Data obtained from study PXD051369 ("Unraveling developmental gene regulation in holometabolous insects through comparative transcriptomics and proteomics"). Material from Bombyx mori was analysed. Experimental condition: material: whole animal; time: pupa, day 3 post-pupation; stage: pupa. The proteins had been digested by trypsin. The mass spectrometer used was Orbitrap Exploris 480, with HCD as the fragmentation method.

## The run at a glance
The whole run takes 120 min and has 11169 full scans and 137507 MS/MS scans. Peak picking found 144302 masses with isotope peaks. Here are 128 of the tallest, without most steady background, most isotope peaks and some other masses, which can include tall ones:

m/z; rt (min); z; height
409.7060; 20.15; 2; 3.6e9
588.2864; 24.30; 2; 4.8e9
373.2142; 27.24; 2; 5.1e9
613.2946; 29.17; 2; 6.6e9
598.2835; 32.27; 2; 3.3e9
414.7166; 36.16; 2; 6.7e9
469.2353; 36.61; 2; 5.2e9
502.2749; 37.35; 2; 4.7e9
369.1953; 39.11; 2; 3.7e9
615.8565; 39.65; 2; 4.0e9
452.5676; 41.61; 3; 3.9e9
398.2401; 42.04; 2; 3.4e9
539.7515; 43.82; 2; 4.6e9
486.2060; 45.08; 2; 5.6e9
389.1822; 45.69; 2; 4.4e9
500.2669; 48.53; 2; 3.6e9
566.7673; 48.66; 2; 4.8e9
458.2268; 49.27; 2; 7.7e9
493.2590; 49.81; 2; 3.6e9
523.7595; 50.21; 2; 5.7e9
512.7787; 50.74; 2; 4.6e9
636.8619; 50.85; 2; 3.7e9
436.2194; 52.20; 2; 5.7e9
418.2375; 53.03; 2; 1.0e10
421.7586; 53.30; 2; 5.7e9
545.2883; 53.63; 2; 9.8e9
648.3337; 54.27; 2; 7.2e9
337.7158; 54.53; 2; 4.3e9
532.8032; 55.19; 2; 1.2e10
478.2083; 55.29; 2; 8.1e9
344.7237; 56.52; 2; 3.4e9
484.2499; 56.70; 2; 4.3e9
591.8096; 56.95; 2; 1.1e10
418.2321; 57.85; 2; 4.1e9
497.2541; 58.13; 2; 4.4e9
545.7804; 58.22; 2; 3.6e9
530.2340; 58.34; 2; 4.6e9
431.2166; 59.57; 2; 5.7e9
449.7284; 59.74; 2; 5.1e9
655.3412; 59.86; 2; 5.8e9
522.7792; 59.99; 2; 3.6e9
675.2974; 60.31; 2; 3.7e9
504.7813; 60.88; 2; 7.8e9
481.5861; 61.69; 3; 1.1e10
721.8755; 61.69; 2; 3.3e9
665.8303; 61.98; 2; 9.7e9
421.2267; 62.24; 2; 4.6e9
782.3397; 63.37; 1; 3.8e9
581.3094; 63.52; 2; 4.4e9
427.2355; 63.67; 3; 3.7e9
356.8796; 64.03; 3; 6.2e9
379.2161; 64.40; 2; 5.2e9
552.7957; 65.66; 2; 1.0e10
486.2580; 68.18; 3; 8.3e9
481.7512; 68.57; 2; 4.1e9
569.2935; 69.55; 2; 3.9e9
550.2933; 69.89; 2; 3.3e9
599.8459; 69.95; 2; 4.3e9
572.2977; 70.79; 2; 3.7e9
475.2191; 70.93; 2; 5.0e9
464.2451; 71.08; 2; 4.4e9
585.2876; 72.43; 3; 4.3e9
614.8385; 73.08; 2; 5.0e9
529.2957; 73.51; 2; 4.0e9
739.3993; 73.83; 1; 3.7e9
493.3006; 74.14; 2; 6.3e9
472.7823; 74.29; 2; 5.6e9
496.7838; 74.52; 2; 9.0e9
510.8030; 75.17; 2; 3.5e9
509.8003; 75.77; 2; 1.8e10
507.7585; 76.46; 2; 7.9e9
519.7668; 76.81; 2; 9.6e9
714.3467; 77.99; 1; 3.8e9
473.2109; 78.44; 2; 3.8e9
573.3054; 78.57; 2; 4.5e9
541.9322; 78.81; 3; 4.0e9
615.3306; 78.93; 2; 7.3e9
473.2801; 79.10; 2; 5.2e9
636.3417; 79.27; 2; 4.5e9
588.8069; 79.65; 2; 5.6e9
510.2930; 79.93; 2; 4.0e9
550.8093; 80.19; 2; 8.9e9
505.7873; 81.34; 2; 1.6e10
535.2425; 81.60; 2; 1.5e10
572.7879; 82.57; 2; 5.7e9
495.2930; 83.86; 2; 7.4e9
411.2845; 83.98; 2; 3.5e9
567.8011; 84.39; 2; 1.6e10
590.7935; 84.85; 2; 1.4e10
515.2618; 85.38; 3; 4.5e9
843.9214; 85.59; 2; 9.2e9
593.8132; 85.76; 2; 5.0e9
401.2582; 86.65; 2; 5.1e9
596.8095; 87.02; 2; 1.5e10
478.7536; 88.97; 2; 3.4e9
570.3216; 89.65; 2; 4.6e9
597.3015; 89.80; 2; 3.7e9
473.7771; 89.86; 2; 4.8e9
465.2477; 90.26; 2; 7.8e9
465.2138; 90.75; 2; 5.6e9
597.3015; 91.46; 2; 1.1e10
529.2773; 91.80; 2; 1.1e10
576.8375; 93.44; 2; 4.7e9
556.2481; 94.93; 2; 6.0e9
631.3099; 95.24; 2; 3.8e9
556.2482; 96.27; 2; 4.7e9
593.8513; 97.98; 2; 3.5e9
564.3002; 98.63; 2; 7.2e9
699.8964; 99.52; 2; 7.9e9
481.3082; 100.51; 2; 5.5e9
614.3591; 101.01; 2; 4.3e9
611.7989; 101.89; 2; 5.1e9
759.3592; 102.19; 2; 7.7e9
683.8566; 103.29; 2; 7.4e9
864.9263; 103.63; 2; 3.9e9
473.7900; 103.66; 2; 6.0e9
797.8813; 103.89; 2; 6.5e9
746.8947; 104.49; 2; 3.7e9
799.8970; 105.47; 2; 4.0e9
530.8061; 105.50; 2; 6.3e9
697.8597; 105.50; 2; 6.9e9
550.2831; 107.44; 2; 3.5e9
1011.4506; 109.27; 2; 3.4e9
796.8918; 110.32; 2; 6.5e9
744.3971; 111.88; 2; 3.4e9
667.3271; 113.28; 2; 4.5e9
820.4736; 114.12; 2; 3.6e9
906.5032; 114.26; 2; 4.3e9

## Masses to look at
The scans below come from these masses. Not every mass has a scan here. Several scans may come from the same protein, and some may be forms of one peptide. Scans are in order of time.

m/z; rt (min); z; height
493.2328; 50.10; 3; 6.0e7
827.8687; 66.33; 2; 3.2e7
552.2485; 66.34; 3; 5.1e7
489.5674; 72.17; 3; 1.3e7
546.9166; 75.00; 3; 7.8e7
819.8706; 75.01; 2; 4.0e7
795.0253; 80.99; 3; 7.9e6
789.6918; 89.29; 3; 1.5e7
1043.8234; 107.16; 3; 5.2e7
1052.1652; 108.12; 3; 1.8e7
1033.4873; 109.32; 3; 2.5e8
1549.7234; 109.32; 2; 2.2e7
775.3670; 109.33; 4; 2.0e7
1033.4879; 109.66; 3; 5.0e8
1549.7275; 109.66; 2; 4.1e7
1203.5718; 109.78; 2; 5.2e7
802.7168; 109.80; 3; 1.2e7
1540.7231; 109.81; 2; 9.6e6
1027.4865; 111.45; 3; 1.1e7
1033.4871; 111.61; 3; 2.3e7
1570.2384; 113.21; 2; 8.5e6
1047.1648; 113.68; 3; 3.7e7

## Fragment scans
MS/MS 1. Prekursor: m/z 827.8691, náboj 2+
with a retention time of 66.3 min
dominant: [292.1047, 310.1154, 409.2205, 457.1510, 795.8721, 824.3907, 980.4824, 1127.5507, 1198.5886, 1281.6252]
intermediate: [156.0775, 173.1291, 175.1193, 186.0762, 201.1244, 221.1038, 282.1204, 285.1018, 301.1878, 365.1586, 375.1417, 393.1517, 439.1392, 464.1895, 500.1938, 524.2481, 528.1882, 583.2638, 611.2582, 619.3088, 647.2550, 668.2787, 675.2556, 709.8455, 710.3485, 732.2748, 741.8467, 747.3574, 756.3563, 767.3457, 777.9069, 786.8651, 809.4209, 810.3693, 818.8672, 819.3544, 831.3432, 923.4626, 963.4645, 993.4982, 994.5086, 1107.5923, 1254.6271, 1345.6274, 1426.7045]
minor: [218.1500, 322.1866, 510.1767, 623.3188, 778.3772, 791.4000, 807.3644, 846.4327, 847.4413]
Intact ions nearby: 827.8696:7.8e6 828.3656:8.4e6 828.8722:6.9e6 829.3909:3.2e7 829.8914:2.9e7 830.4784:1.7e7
Assignments: 175.12 y1; 322.19 y2; 409.22 y3; 524.25 y4; 623.32 y5; 710.35 y6; 824.39 y7; 923.46 y8; 980.48 y9; 1127.55 y10; 1198.59 y11; 1345.63 y12; 741.85 y13²⁺; 310.12 b3; 457.15 b4; 528.19 b5; 675.26 b6; 732.27 b7; 831.34 b8; 807.36 y7-NH3; 963.46 y9-NH3; 1281.63 y12-CH4SO; 709.85 y13-CH4SO²⁺; 292.10 b3-H2O; 393.15 b4-CH4SO; 439.14 b4-H2O; 510.18 b5-H2O; 611.26 b6-CH4SO; 668.28 b7-CH4SO; 767.35 b8-CH4SO; 464.19 b9-H2O²⁺; 282.12 a3; 500.19 a5; 795.87 prec-CH4SO²⁺; 818.87 prec-H2O²⁺; 819.35 prec-NH3²⁺; 285.10 internal HM(ox)
Likeliest peptide: GDHM(ox)AFGVNSVDSFR (99%)
Source protein: Low molecular mass lipoprotein 3 (LP3, Q00802) (or a close relative)

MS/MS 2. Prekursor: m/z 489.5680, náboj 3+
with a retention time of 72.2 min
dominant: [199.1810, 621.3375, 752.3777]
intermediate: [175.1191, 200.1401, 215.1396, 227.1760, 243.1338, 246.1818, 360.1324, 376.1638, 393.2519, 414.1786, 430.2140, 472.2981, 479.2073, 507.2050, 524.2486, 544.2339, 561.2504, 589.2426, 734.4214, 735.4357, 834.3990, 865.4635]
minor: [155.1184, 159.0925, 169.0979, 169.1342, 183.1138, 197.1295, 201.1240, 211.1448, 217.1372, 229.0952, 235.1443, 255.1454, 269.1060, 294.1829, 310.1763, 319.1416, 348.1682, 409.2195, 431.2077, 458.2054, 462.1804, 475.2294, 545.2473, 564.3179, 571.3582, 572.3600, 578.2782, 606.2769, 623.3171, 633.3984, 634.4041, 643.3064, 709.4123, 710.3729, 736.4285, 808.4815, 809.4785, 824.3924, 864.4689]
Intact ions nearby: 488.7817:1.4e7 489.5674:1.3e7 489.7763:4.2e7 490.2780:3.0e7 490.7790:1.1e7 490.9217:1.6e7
Compared with scan 1, this peptide measures about 188.04 Da lighter. Shared peaks include scan 1's y1, y3, y4, y5 and y7. Moved by the same mass: that scan's b4 to 269.11 (b2 here), b7 to 544.23 (b5 here), b8 to 643.31 (b6 here).
Assignments: 175.12 y1; 409.22 y3; 524.25 y4; 623.32 y5; 824.39 y7; 269.11 b2; 544.23 b5; 643.31 b6; 414.18 b8-NH3²⁺
Likeliest peptide: HMAFGVNSVDSFR (85%)
Source protein: Low molecular mass lipoprotein 3 (LP3, Q00802) (or a close relative)

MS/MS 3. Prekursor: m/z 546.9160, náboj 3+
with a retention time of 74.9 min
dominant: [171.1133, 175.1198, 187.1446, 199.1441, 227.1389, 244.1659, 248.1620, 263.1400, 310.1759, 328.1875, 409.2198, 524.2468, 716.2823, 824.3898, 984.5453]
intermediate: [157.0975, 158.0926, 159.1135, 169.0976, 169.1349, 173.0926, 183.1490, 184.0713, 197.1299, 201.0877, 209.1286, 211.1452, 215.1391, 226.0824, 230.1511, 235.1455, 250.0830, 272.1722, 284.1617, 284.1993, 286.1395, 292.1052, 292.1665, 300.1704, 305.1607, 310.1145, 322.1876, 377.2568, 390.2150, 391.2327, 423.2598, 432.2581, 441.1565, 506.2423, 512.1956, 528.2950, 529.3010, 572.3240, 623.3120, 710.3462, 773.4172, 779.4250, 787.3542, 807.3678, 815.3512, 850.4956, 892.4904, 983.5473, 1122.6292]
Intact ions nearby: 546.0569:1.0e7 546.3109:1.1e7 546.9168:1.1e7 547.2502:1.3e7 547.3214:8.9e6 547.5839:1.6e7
Compared with scan 1, this peptide measures about 16.00 Da lighter. Recurring here: scan 1's b3, y1, y2, y3, y4, y5, y6 and y7. Shifted by that mass: that scan's b4 to 441.16, b5 to 512.20, b7 to 716.28, b8 to 815.35.
Assignments: 175.12 y1; 322.19 y2; 409.22 y3; 524.25 y4; 623.31 y5; 710.35 y6; 824.39 y7; 310.11 b3; 441.16 b4; 512.20 b5; 716.28 b7; 815.35 b8; 158.09 y1-NH3; 305.16 y2-NH3; 807.37 y7-NH3; 292.11 b3-H2O; 787.35 a8
Likeliest peptide: GDHMAFGVNSVDSFR (99%)
Source protein: Low molecular mass lipoprotein 3 (LP3, Q00802) (or a close relative)

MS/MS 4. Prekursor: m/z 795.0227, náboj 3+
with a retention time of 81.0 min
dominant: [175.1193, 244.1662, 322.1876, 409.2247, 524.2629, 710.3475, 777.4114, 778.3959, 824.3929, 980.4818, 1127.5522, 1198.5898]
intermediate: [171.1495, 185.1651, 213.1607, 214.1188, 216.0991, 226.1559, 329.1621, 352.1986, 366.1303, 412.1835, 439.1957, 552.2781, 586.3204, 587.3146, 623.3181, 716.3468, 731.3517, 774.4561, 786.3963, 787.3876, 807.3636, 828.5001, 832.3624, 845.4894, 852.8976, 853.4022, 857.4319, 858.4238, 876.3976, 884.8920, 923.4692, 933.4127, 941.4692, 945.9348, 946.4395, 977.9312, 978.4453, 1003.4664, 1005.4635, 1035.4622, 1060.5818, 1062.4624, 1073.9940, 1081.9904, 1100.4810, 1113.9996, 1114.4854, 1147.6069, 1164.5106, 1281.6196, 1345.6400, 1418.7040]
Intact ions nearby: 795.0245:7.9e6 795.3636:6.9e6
Compared with scan 1, the neutral mass is about 728.32 Da heavier. Recurring here: that scan's y5, y6, y7, y8, y9, y10, y11 and y12.
Assignments: 175.12 y1; 322.19 y2; 409.22 y3; 623.32 y5; 710.35 y6; 824.39 y7; 923.47 y8; 980.48 y9; 1127.55 y10; 1198.59 y11; 1345.64 y12; 884.89 y16²⁺; 977.93 y17²⁺; 1114.00 y20²⁺; 214.12 b3; 807.36 y7-NH3; 1281.62 y12-CH4SO; 852.90 y16-CH4SO²⁺; 945.93 y17-CH4SO²⁺; 1081.99 y20-CH4SO²⁺; 412.18 b5-NH3; 853.40 y16-CH4SO²⁺ isotope; 946.44 y17-CH4SO²⁺ isotope
Likeliest peptide: GVGTNWNGDHM(ox)AFGVNSVDSFR (90%); GVGTNWNGDH(ox)MAFGVNSVDSFR (5%)
Too few site-determining ions to place the modification firmly.
Source protein: Low molecular mass lipoprotein 3 (LP3, Q00802) (or a close relative)

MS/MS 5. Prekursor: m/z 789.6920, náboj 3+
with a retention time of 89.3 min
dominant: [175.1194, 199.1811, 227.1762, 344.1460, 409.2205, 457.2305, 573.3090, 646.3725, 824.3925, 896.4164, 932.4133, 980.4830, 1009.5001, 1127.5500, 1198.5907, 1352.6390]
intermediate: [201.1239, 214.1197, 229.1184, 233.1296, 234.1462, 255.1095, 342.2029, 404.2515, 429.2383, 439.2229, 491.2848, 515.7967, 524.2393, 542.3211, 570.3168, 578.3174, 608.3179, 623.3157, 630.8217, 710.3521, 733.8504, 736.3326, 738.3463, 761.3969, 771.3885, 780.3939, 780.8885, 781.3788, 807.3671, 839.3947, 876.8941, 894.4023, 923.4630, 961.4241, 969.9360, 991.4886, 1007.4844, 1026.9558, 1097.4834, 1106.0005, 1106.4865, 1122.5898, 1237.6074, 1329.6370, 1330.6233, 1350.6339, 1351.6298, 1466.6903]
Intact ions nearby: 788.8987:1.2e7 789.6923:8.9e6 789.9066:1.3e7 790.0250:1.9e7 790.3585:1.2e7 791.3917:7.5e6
Against scan 4, the neutral mass is about 15.99 Da lighter. Shared peaks include scan 4's y3, y5, y6, y7, y8, y9, y10 and y11. Moved by the same mass, divided by the ion's charge: scan 4's y12 to 1329.64, y16²⁺ to 876.89, y17²⁺ to 969.94, y20²⁺ to 1106.00.
Assignments: 175.12 y1; 409.22 y3; 623.32 y5; 710.35 y6; 824.39 y7; 923.46 y8; 980.48 y9; 1127.55 y10; 1198.59 y11; 1329.64 y12; 1466.69 y13; 733.85 y13²⁺; 876.89 y16²⁺; 969.94 y17²⁺; 1026.96 y18²⁺; 1106.00 y20²⁺; 214.12 b3; 807.37 y7-NH3; 961.42 y17-NH3²⁺; 1097.48 y20-NH3²⁺
Likeliest peptide: GVGTNWNGDHMAFGVNSVDSFR (99%)
Source protein: Low molecular mass lipoprotein 3 (LP3, Q00802) (or a close relative)

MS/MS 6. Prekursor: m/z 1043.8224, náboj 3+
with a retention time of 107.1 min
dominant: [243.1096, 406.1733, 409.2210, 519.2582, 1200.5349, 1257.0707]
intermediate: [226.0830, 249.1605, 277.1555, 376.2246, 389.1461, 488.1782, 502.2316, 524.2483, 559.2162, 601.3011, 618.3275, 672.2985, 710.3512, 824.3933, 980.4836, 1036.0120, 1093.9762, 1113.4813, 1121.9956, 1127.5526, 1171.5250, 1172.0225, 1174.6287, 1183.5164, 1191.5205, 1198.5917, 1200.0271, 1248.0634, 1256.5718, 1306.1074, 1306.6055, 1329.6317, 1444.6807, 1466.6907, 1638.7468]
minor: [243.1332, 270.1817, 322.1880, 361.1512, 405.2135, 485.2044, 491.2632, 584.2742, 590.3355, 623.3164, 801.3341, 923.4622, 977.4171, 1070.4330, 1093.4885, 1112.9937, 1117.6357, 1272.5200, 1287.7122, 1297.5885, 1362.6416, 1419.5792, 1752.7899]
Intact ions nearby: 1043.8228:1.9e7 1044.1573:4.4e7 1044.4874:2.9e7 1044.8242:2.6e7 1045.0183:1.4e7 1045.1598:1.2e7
Relative to scan 5, this peptide measures about 762.39 Da heavier. The peaks in common include scan 5's y6, y7, y8, y9, y10, y11, y12 and y13.
Assignments: 322.19 y2; 409.22 y3; 524.25 y4; 623.32 y5; 710.35 y6; 824.39 y7; 923.46 y8; 980.48 y9; 1127.55 y10; 1198.59 y11; 1329.63 y12; 1466.69 y13; 1638.75 y15; 1752.79 y16; 1122.00 y20²⁺; 1171.53 y21²⁺; 1200.03 y22²⁺; 1256.57 y23²⁺; 1306.11 y24²⁺; 1362.64 y25²⁺; 243.11 b2; 406.17 b3; 519.26 b4; 618.33 b5; 977.42 y17-NH3²⁺; 1113.48 y20-NH3²⁺; 1191.52 y22-NH3²⁺; 1248.06 y23-NH3²⁺; 1297.59 y24-NH3²⁺; 226.08 b2-NH3; 389.15 b3-NH3; 502.23 b4-NH3; 601.30 b5-NH3; 491.26 a4; 590.34 a5; 249.16 internal YL-CO; 270.18 internal VLG; 277.16 internal YL; 376.22 internal YLV; 405.21 internal QYL; 1172.02 y21²⁺ isotope; 1200.53 y22²⁺ isotope; 1257.07 y23²⁺ isotope; 1306.61 y24²⁺ isotope
Likeliest peptide: NQYLVLGVGTNW(diox)NGDHMAFGVNSVDSFR (85%)
Source protein: Low molecular mass lipoprotein 3 (LP3, Q00802) (or a close relative)

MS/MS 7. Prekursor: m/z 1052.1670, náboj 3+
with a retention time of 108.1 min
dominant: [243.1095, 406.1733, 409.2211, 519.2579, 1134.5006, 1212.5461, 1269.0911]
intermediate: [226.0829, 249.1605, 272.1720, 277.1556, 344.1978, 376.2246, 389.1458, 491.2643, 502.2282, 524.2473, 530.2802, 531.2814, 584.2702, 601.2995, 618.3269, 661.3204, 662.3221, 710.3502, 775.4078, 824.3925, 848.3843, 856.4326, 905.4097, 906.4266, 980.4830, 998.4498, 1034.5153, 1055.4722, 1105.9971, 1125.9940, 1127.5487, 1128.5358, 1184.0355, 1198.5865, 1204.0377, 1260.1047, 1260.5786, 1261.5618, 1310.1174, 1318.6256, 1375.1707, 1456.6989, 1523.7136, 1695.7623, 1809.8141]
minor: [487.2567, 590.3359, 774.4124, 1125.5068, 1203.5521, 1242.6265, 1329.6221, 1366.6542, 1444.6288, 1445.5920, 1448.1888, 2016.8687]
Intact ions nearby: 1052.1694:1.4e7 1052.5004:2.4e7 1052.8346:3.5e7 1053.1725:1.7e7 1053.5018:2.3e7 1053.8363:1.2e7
Against scan 6, the neutral mass is about 25.03 Da heavier. The peaks in common include that scan's y3, y4, y6, y7, y9, y10, y11 and y12. Shifted by that mass, divided by the ion's charge: scan 6's y20²⁺ to 1134.50, y21²⁺ to 1184.04, y22²⁺ to 1212.55, y23²⁺ to 1269.09, y24²⁺ to 1318.63.
Assignments: 409.22 y3; 524.25 y4; 710.35 y6; 824.39 y7; 980.48 y9; 1127.55 y10; 1198.59 y11; 1329.62 y12; 1523.71 y13; 1695.76 y15; 848.38 y15²⁺; 1809.81 y16; 905.41 y16²⁺; 998.45 y17²⁺; 1055.47 y18²⁺; 1106.00 y19²⁺; 1134.50 y20²⁺; 1184.04 y21²⁺; 1212.55 y22²⁺; 1269.09 y23²⁺; 1318.63 y24²⁺; 1375.17 y25²⁺; 1456.70 y26²⁺; 243.11 b2; 406.17 b3; 519.26 b4; 618.33 b5; 906.43 y8-NH3; 1125.51 y20-H2O²⁺; 1125.99 y20-NH3²⁺; 1203.55 y22-H2O²⁺; 1204.04 y22-NH3²⁺; 1260.58 y23-NH3²⁺; 1310.12 y24-NH3²⁺; 1366.65 y25-NH3²⁺; 1448.19 y26-NH3²⁺; 226.08 b2-NH3; 389.15 b3-NH3; 502.23 b4-NH3; 601.30 b5-NH3; 491.26 a4; 590.34 a5; 249.16 internal YL-CO; 277.16 internal YL; 376.22 internal YLV
Likeliest peptide: NQYLVLGVGTNWNGDH(cam)MAFGVNSVDSFR (75%); NQYLVLGVGTNWNGDHM(cam)AFGVNSVDSFR (15%)
Too few site-determining ions to place the modification firmly.
Source protein: Low molecular mass lipoprotein 3 (LP3, Q00802) (or a close relative)

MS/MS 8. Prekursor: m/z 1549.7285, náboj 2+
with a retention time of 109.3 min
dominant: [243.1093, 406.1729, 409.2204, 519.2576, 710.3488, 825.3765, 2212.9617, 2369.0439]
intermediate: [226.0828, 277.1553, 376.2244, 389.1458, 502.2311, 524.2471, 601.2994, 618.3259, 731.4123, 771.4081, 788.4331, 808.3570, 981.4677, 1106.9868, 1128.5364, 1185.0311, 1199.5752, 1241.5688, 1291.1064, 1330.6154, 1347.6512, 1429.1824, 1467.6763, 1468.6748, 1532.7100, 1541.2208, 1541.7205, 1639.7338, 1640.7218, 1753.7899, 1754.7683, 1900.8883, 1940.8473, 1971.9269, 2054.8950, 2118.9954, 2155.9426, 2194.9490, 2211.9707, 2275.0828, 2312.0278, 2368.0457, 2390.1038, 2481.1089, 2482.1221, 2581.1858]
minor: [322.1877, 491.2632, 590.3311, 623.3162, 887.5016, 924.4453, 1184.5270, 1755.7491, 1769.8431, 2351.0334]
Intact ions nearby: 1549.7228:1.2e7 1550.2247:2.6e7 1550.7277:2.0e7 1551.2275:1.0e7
Relative to scan 6, the neutral mass is about 31.00 Da lighter. Shared peaks include that scan's b3, b4, b5, y2, y3, y4, y5 and y6. Shifted by that mass, divided by the ion's charge: scan 6's y22²⁺ to 1184.53.
Assignments: 322.19 y2; 409.22 y3; 524.25 y4; 623.32 y5; 710.35 y6; 825.38 y7; 924.45 y8; 981.47 y9; 1128.54 y10; 1199.58 y11; 1330.62 y12; 1467.68 y13; 1639.73 y15; 2211.97 y20; 2368.05 y22; 1184.53 y22²⁺; 243.11 b2; 406.17 b3; 519.26 b4; 618.33 b5; 731.41 b6; 788.43 b7; 887.50 b8; 808.36 y7-NH3; 2194.95 y20-NH3; 2351.03 y22-NH3; 226.08 b2-NH3; 389.15 b3-NH3; 502.23 b4-NH3; 601.30 b5-NH3; 771.41 b7-NH3; 491.26 a4; 590.33 a5; 1541.22 prec-NH3²⁺; 277.16 internal YL; 376.22 internal YLV; 1185.03 y22²⁺ isotope; 1468.67 y13 isotope; 1541.72 prec-NH3²⁺ isotope; 2212.96 y20 isotope
Likeliest peptide: NQYLVLGVGTNWNGDHMAFGVN(deam)SVDSFR (99%)
Source protein: Low molecular mass lipoprotein 3 (LP3, Q00802) (or a close relative)

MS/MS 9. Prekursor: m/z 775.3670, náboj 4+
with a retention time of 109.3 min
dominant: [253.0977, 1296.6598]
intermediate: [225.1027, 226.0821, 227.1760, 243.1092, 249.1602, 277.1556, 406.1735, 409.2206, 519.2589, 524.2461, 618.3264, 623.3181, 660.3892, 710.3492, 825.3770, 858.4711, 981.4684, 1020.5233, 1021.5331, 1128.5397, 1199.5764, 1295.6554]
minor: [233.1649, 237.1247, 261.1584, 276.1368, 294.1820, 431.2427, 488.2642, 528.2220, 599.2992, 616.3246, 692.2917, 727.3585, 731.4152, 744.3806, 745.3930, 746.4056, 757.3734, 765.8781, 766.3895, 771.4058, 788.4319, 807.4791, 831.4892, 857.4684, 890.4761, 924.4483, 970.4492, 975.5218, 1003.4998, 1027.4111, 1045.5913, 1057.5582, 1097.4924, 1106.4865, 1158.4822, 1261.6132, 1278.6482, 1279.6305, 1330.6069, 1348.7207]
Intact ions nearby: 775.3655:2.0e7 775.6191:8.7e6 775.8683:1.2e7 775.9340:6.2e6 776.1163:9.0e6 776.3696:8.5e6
The same neutral mass as scan 8, at another charge and at about the same time. Recurring here: that scan's y5, y6, y7, y8, y9, y10, y11 and y12.
Assignments: 409.22 y3; 524.25 y4; 623.32 y5; 710.35 y6; 825.38 y7; 924.45 y8; 981.47 y9; 1128.54 y10; 1199.58 y11; 1330.61 y12; 1106.49 y20²⁺; 243.11 b2; 406.17 b3; 519.26 b4; 618.33 b5; 731.42 b6; 788.43 b7; 226.08 b2-NH3; 771.41 b7-NH3; 276.14 internal AFG
Likeliest peptide: NQYLVLGVGTNWNGDHMAFGVN(deam)SVDSFR (99%)
Source protein: Low molecular mass lipoprotein 3 (LP3, Q00802) (or a close relative)

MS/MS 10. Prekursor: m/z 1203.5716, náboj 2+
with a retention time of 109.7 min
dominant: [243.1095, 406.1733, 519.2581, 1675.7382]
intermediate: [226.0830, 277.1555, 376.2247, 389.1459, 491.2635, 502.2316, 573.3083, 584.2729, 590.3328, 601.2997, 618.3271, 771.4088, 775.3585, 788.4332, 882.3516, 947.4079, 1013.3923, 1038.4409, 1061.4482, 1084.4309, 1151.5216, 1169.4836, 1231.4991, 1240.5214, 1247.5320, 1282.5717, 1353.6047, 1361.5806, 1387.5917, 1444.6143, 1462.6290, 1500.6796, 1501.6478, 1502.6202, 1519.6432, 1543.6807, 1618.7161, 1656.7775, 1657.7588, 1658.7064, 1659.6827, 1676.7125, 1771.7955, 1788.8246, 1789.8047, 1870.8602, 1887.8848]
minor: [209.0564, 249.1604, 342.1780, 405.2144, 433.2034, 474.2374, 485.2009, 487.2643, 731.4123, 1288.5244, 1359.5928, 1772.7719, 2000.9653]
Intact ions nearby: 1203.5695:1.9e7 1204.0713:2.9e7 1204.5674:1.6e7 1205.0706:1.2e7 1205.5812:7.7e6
Compared with scan 9, this peptide measures about 692.31 Da lighter. The peaks in common include scan 9's b2, b3, b4, b5, b6 and b7.
Assignments: 775.36 y7; 947.41 y9; 1061.45 y10; 1247.53 y11; 1361.58 y12; 1462.63 y13; 1519.64 y14; 1618.72 y15; 1675.74 y16; 1788.82 y17; 1887.88 y18; 2000.97 y19; 243.11 b2; 406.17 b3; 519.26 b4; 618.33 b5; 731.41 b6; 788.43 b7; 1444.61 y13-H2O; 1502.62 y14-NH3; 1658.71 y16-NH3; 1771.80 y17-NH3; 1870.86 y18-NH3; 226.08 b2-NH3; 389.15 b3-NH3; 502.23 b4-NH3; 601.30 b5-NH3; 771.41 b7-NH3; 491.26 a4; 590.33 a5; 249.16 internal YL-CO; 277.16 internal YL; 376.22 internal YLV; 405.21 internal QYL
Likeliest peptide: NQYLVLGVGTNWNGDHMAFGVN (99%)
Source protein: Low molecular mass lipoprotein 3 (LP3, Q00802) (or a close relative)

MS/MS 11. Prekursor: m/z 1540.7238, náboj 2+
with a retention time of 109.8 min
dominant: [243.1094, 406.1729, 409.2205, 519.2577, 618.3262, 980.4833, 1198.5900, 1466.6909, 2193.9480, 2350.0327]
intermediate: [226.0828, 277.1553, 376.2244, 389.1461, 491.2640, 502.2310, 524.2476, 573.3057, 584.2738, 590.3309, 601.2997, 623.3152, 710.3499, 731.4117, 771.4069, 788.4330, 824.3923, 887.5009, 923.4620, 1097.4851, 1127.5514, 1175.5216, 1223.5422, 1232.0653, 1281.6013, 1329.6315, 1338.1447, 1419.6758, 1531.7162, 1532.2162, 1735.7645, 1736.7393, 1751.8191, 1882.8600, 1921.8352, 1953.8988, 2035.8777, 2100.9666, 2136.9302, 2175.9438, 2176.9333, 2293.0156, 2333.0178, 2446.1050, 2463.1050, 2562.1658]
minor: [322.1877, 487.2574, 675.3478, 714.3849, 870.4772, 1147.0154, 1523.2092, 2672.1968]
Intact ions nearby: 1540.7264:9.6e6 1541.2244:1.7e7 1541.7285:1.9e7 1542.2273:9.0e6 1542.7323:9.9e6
Relative to scan 9, this peptide measures about 18.01 Da lighter. Recurring here: that scan's b4, b5, b6, b7, y3, y4, y5 and y6. Moved by the same mass, divided by the ion's charge: that scan's y20²⁺ to 1097.49.
Assignments: 322.19 y2; 409.22 y3; 524.25 y4; 623.32 y5; 710.35 y6; 824.39 y7; 923.46 y8; 980.48 y9; 1127.55 y10; 1198.59 y11; 1329.63 y12; 1466.69 y13; 1735.76 y16; 1921.84 y17; 2035.88 y18; 2136.93 y19; 2193.95 y20; 1097.49 y20²⁺; 2293.02 y21; 1147.02 y21²⁺; 2350.03 y22; 1175.52 y22²⁺; 2463.11 y23; 1232.07 y23²⁺; 1281.60 y24²⁺; 1338.14 y25²⁺; 1419.68 y26²⁺; 243.11 b2; 406.17 b3; 519.26 b4; 618.33 b5; 731.41 b6; 788.43 b7; 887.50 b8; 1751.82 b16; 1882.86 b17; 1953.90 b18; 2100.97 b19; 2175.94 y20-H2O; 2176.93 y20-NH3; 2333.02 y22-NH3; 2446.11 y23-NH3; 1223.54 y23-NH3²⁺; 226.08 b2-NH3; 389.15 b3-NH3; 502.23 b4-NH3; 601.30 b5-NH3; 714.38 b6-NH3; 771.41 b7-NH3; 870.48 b8-NH3; 491.26 a4; 590.33 a5; 1531.72 prec-H2O²⁺; 1532.22 prec-NH3²⁺; 277.16 internal YL; 376.22 internal YLV
Likeliest peptide: NQYLVLGVGTNWN(-nh3)GDHMAFGVNSVDSFR (70%)
Source protein: Low molecular mass lipoprotein 3 (LP3, Q00802) (or a close relative), if the peptide is right

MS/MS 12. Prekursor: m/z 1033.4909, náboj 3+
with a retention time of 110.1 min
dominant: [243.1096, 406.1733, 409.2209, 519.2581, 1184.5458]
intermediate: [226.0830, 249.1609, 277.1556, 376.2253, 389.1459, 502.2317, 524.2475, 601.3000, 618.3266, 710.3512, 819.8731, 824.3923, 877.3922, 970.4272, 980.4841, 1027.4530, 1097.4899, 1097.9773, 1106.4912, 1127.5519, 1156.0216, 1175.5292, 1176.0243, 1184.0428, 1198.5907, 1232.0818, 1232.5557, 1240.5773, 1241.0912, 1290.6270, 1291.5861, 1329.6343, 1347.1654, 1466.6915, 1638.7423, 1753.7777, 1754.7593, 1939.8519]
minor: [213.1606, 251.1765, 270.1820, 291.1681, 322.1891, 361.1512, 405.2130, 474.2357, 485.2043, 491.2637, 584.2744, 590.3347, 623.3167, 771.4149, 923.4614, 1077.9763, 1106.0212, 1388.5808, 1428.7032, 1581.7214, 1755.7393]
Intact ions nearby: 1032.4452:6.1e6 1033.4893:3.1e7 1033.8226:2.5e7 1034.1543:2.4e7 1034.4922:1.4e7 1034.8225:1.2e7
The same neutral mass as scan 8, in a different charge state. A modification may sit on another residue here, which would move the fragments between the two sites. Shared peaks include that scan's b3, b4, b5, y2, y3, y4, y5 and y6.
Assignments: 322.19 y2; 409.22 y3; 524.25 y4; 623.32 y5; 710.35 y6; 824.39 y7; 923.46 y8; 980.48 y9; 1127.55 y10; 1198.59 y11; 1329.63 y12; 1466.69 y13; 1581.72 y14; 1638.74 y15; 819.87 y15²⁺; 1753.78 y16; 877.39 y16²⁺; 1939.85 y17; 970.43 y17²⁺; 1027.45 y18²⁺; 1077.98 y19²⁺; 1106.49 y20²⁺; 1156.02 y21²⁺; 243.11 b2; 406.17 b3; 519.26 b4; 618.33 b5; 1097.49 y20-H2O²⁺; 1097.98 y20-NH3²⁺; 1175.53 y22-H2O²⁺; 1176.02 y22-NH3²⁺; 1232.56 y23-NH3²⁺; 226.08 b2-NH3; 389.15 b3-NH3; 502.23 b4-NH3; 601.30 b5-NH3; 771.41 b7-NH3; 491.26 a4; 590.33 a5; 213.16 internal LV; 249.16 internal YL-CO; 270.18 internal VLG; 277.16 internal YL; 376.23 internal YLV; 405.21 internal QYL
Likeliest peptide: NQYLVLGVGTNWN(deam)GDHMAFGVNSVDSFR (99%)
Source protein: Low molecular mass lipoprotein 3 (LP3, Q00802) (or a close relative)

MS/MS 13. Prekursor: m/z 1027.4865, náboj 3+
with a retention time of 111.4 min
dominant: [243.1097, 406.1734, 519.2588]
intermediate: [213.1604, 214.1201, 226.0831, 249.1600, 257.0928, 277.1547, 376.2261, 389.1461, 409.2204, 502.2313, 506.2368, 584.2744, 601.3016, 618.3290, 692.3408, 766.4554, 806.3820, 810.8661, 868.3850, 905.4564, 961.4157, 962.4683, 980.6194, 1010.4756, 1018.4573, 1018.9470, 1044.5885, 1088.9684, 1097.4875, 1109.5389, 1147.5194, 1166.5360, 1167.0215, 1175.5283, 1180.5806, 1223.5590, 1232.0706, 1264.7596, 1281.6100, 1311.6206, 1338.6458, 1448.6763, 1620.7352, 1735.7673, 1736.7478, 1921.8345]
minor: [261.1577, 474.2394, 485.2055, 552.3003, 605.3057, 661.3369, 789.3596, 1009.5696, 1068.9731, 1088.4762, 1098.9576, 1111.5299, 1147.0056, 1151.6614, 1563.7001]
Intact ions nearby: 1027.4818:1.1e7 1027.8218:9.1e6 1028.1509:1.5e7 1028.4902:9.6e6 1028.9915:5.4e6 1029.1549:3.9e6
Assignments: 409.22 y3; 1735.77 y16; 868.39 y16²⁺; 1921.83 y17; 961.42 y17²⁺; 1018.46 y18²⁺; 1068.97 y19²⁺; 1097.49 y20²⁺; 1147.01 y21²⁺; 1175.53 y22²⁺; 1232.07 y23²⁺; 1281.61 y24²⁺; 243.11 b2; 406.17 b3; 519.26 b4; 618.33 b5; 506.24 y4-H2O; 605.31 y5-H2O; 692.34 y6-H2O; 806.38 y7-H2O; 905.46 y8-H2O; 962.47 y9-H2O; 1109.54 y10-H2O; 1180.58 y11-H2O; 1311.62 y12-H2O; 1448.68 y13-H2O; 1563.70 y14-H2O; 1620.74 y15-H2O; 810.87 y15-H2O²⁺; 1088.48 y20-H2O²⁺; 1088.97 y20-NH3²⁺; 1166.54 y22-H2O²⁺; 1167.02 y22-NH3²⁺; 1223.56 y23-NH3²⁺; 226.08 b2-NH3; 389.15 b3-NH3; 502.23 b4-NH3; 601.30 b5-NH3; 213.16 internal LV; 214.12 internal VN; 249.16 internal YL-CO; 277.15 internal YL; 376.23 internal YLV
Likeliest peptide: NQYLVLGVGTNWN(-nh3)GDHMAFGVNSVDSFR (20%); NQYLVLGVGTNWNGDHMAFGVN(-nh3)SVDSFR (15%)
Too few site-determining ions to place the modification firmly.
Source protein: Low molecular mass lipoprotein 3 (LP3, Q00802) (or a close relative), if the peptide is right

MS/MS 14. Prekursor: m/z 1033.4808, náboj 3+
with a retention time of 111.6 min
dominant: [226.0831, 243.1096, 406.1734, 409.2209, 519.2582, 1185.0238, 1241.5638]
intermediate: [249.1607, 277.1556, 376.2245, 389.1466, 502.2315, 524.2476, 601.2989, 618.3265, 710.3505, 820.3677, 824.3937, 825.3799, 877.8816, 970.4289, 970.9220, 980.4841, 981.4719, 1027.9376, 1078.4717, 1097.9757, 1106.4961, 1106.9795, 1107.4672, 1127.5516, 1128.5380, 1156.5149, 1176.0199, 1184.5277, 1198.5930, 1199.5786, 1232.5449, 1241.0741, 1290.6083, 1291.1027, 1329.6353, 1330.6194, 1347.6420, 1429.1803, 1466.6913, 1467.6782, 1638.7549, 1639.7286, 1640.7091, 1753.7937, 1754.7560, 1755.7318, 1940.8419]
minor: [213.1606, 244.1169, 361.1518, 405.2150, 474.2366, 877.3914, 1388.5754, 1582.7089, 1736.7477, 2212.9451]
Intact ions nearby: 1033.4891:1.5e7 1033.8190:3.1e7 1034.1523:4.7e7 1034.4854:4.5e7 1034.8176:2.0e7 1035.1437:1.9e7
The same neutral mass as scan 9, at another charge, but 2 min later. Shared peaks include scan 9's y4, y6, y7, y9, y10, y11, y12 and y20²⁺.
Assignments: 409.22 y3; 524.25 y4; 710.35 y6; 825.38 y7; 981.47 y9; 1128.54 y10; 1199.58 y11; 1330.62 y12; 1467.68 y13; 1582.71 y14; 1639.73 y15; 820.37 y15²⁺; 1753.79 y16; 877.39 y16²⁺; 970.43 y17²⁺; 1106.50 y20²⁺; 1184.53 y22²⁺; 1241.07 y23²⁺; 1290.61 y24²⁺; 243.11 b2; 406.17 b3; 519.26 b4; 618.33 b5; 1736.75 y16-NH3; 1097.98 y20-NH3²⁺; 1176.02 y22-NH3²⁺; 1232.54 y23-NH3²⁺; 226.08 b2-NH3; 389.15 b3-NH3; 502.23 b4-NH3; 601.30 b5-NH3; 213.16 internal LV; 249.16 internal YL-CO; 277.16 internal YL; 376.22 internal YLV; 405.22 internal QYL; 970.92 y17²⁺ isotope; 1185.02 y22²⁺ isotope; 1291.10 y24²⁺ isotope
Likeliest peptide: NQYLVLGVGTNWNGDHMAFGVN(deam)SVDSFR (85%)
Source protein: Low molecular mass lipoprotein 3 (LP3, Q00802) (or a close relative)

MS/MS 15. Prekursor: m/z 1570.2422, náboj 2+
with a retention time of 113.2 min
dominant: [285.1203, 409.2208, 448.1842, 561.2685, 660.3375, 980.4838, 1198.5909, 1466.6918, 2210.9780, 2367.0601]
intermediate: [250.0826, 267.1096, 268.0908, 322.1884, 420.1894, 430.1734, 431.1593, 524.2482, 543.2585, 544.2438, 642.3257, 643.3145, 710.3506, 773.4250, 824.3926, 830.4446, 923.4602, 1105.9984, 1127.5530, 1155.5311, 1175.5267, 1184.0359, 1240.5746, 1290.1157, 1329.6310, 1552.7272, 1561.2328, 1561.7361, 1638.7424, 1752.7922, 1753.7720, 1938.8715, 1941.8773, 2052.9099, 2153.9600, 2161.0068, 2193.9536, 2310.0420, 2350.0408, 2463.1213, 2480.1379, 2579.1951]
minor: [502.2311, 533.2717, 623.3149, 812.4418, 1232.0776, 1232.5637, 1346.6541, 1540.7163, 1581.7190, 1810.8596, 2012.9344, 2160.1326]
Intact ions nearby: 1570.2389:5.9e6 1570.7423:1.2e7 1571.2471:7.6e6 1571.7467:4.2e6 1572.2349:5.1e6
Against scan 6, this peptide measures about 10.02 Da heavier. The peaks in common include scan 6's y8, y9, y10, y11, y12, y13, y15 and y16.
Assignments: 322.19 y2; 409.22 y3; 524.25 y4; 623.31 y5; 710.35 y6; 824.39 y7; 923.46 y8; 980.48 y9; 1127.55 y10; 1198.59 y11; 1329.63 y12; 1466.69 y13; 1581.72 y14; 1638.74 y15; 1752.79 y16; 1938.87 y17; 2052.91 y18; 2153.96 y19; 2210.98 y20; 1106.00 y20²⁺; 2310.04 y21; 1155.53 y21²⁺; 2367.06 y22; 1184.04 y22²⁺; 2480.14 y23; 1240.57 y23²⁺; 1290.12 y24²⁺; 1346.65 y25²⁺; 285.12 b2; 448.18 b3; 561.27 b4; 660.34 b5; 773.43 b6; 830.44 b7; 1810.86 b16; 2012.93 b18; 2193.95 y20-NH3; 2350.04 y22-NH3; 1175.53 y22-NH3²⁺; 2463.12 y23-NH3; 267.11 b2-H2O; 268.09 b2-NH3; 430.17 b3-H2O; 431.16 b3-NH3; 543.26 b4-H2O; 544.24 b4-NH3; 642.33 b5-H2O; 643.31 b5-NH3; 420.19 a3; 533.27 a4; 1561.23 prec-H2O²⁺; 1561.74 prec-NH3²⁺
Likeliest peptide: (ac)-NQYLVLGVGTNWNGDHMAFGVNSVDSFR (65%)
Source protein: Low molecular mass lipoprotein 3 (LP3, Q00802) (or a close relative), if the peptide is right

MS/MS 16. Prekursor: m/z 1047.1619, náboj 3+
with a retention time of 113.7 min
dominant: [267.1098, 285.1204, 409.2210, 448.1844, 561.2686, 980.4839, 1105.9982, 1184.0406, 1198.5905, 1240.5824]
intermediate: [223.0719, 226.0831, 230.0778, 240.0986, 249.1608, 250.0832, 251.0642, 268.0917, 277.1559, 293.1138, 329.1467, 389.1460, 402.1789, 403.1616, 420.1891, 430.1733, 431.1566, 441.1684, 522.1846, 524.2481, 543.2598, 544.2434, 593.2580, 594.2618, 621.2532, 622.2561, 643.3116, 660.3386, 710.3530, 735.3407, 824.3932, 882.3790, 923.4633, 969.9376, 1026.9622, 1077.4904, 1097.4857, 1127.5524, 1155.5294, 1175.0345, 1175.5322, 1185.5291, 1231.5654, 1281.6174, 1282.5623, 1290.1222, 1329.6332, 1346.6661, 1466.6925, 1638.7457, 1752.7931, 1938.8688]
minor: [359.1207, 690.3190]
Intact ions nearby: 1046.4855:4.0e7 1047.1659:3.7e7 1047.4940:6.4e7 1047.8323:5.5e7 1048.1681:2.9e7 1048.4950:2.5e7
Assignments: 409.22 y3; 524.25 y4; 710.35 y6; 824.39 y7; 923.46 y8; 980.48 y9; 1127.55 y10; 1198.59 y11; 1329.63 y12; 1466.69 y13; 1638.75 y15; 1752.79 y16; 1938.87 y17; 969.94 y17²⁺; 1026.96 y18²⁺; 1077.49 y19²⁺; 1106.00 y20²⁺; 1155.53 y21²⁺; 1184.04 y22²⁺; 1240.58 y23²⁺; 1290.12 y24²⁺; 1346.67 y25²⁺; 285.12 b2; 448.18 b3; 561.27 b4; 660.34 b5; 1097.49 y20-NH3²⁺; 1175.03 y22-H2O²⁺; 1175.53 y22-NH3²⁺; 1231.57 y23-H2O²⁺; 1281.62 y24-NH3²⁺; 267.11 b2-H2O; 268.09 b2-NH3; 430.17 b3-H2O; 431.16 b3-NH3; 543.26 b4-H2O; 544.24 b4-NH3; 643.31 b5-NH3; 420.19 a3; 249.16 internal YL-CO; 277.16 internal YL; 402.18 internal TNW
Likeliest peptide: (ac)-NQYLVLGVGTNWNGDHMAFGVNSVDSFR (50%)
Source protein: Low molecular mass lipoprotein 3 (LP3, Q00802) (or a close relative), if the peptide is right

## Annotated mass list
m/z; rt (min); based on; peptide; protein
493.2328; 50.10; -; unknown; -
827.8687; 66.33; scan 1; GDHM(ox)AFGVNSVDSFR; LP3 (or a close relative)
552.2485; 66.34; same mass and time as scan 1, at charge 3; GDHM(ox)AFGVNSVDSFR; LP3 (or a close relative)
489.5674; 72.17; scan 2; HMAFGVNSVDSFR; LP3 (or a close relative)
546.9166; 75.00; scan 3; GDHMAFGVNSVDSFR; LP3 (or a close relative)
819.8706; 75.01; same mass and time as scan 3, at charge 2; GDHMAFGVNSVDSFR; LP3 (or a close relative)
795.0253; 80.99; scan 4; GVGTNWNGDHM(ox)AFGVNSVDSFR (site uncertain); LP3 (or a close relative)
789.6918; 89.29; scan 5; GVGTNWNGDHMAFGVNSVDSFR; LP3 (or a close relative)
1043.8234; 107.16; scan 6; NQYLVLGVGTNW(diox)NGDHMAFGVNSVDSFR; LP3 (or a close relative)
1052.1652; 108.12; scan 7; NQYLVLGVGTNWNGDH(cam)MAFGVNSVDSFR (site uncertain); LP3 (or a close relative)
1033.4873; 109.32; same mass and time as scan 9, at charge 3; NQYLVLGVGTNWNGDHMAFGVN(deam)SVDSFR; LP3 (or a close relative)
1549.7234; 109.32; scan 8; NQYLVLGVGTNWNGDHMAFGVN(deam)SVDSFR; LP3 (or a close relative)
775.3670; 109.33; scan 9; NQYLVLGVGTNWNGDHMAFGVN(deam)SVDSFR; LP3 (or a close relative)
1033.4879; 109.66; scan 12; NQYLVLGVGTNWN(deam)GDHMAFGVNSVDSFR; LP3 (or a close relative)
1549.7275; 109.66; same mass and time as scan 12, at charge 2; NQYLVLGVGTNWN(deam)GDHMAFGVNSVDSFR; LP3 (or a close relative)
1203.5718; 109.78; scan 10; NQYLVLGVGTNWNGDHMAFGVN; LP3 (or a close relative)
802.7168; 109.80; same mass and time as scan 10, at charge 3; NQYLVLGVGTNWNGDHMAFGVN; LP3 (or a close relative)
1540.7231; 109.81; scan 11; NQYLVLGVGTNWN(-nh3)GDHMAFGVNSVDSFR (uncertain); LP3 (or a close relative), if the peptide is right
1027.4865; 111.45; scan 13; NQYLVLGVGTNWN(-nh3)GDHMAFGVNSVDSFR (only a guess); LP3 (or a close relative), if the peptide is right
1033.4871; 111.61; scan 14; NQYLVLGVGTNWNGDHMAFGVN(deam)SVDSFR; LP3 (or a close relative)
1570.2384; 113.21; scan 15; (ac)-NQYLVLGVGTNWNGDHMAFGVNSVDSFR (uncertain); LP3 (or a close relative), if the peptide is right
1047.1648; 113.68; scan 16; (ac)-NQYLVLGVGTNWNGDHMAFGVNSVDSFR (only a guess); LP3 (or a close relative), if the peptide is right

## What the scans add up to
- Scans 1, 2, 3, 4, 5, 6, 7, 8, 9, 10, 12 and 14: 5 peptides of Low molecular mass lipoprotein 3 (LP3, Q00802). These scans cover residues 167-194 of its 256 residues. Each could also come from a close relative. Scans 11, 13, 15 and 16 may belong here too.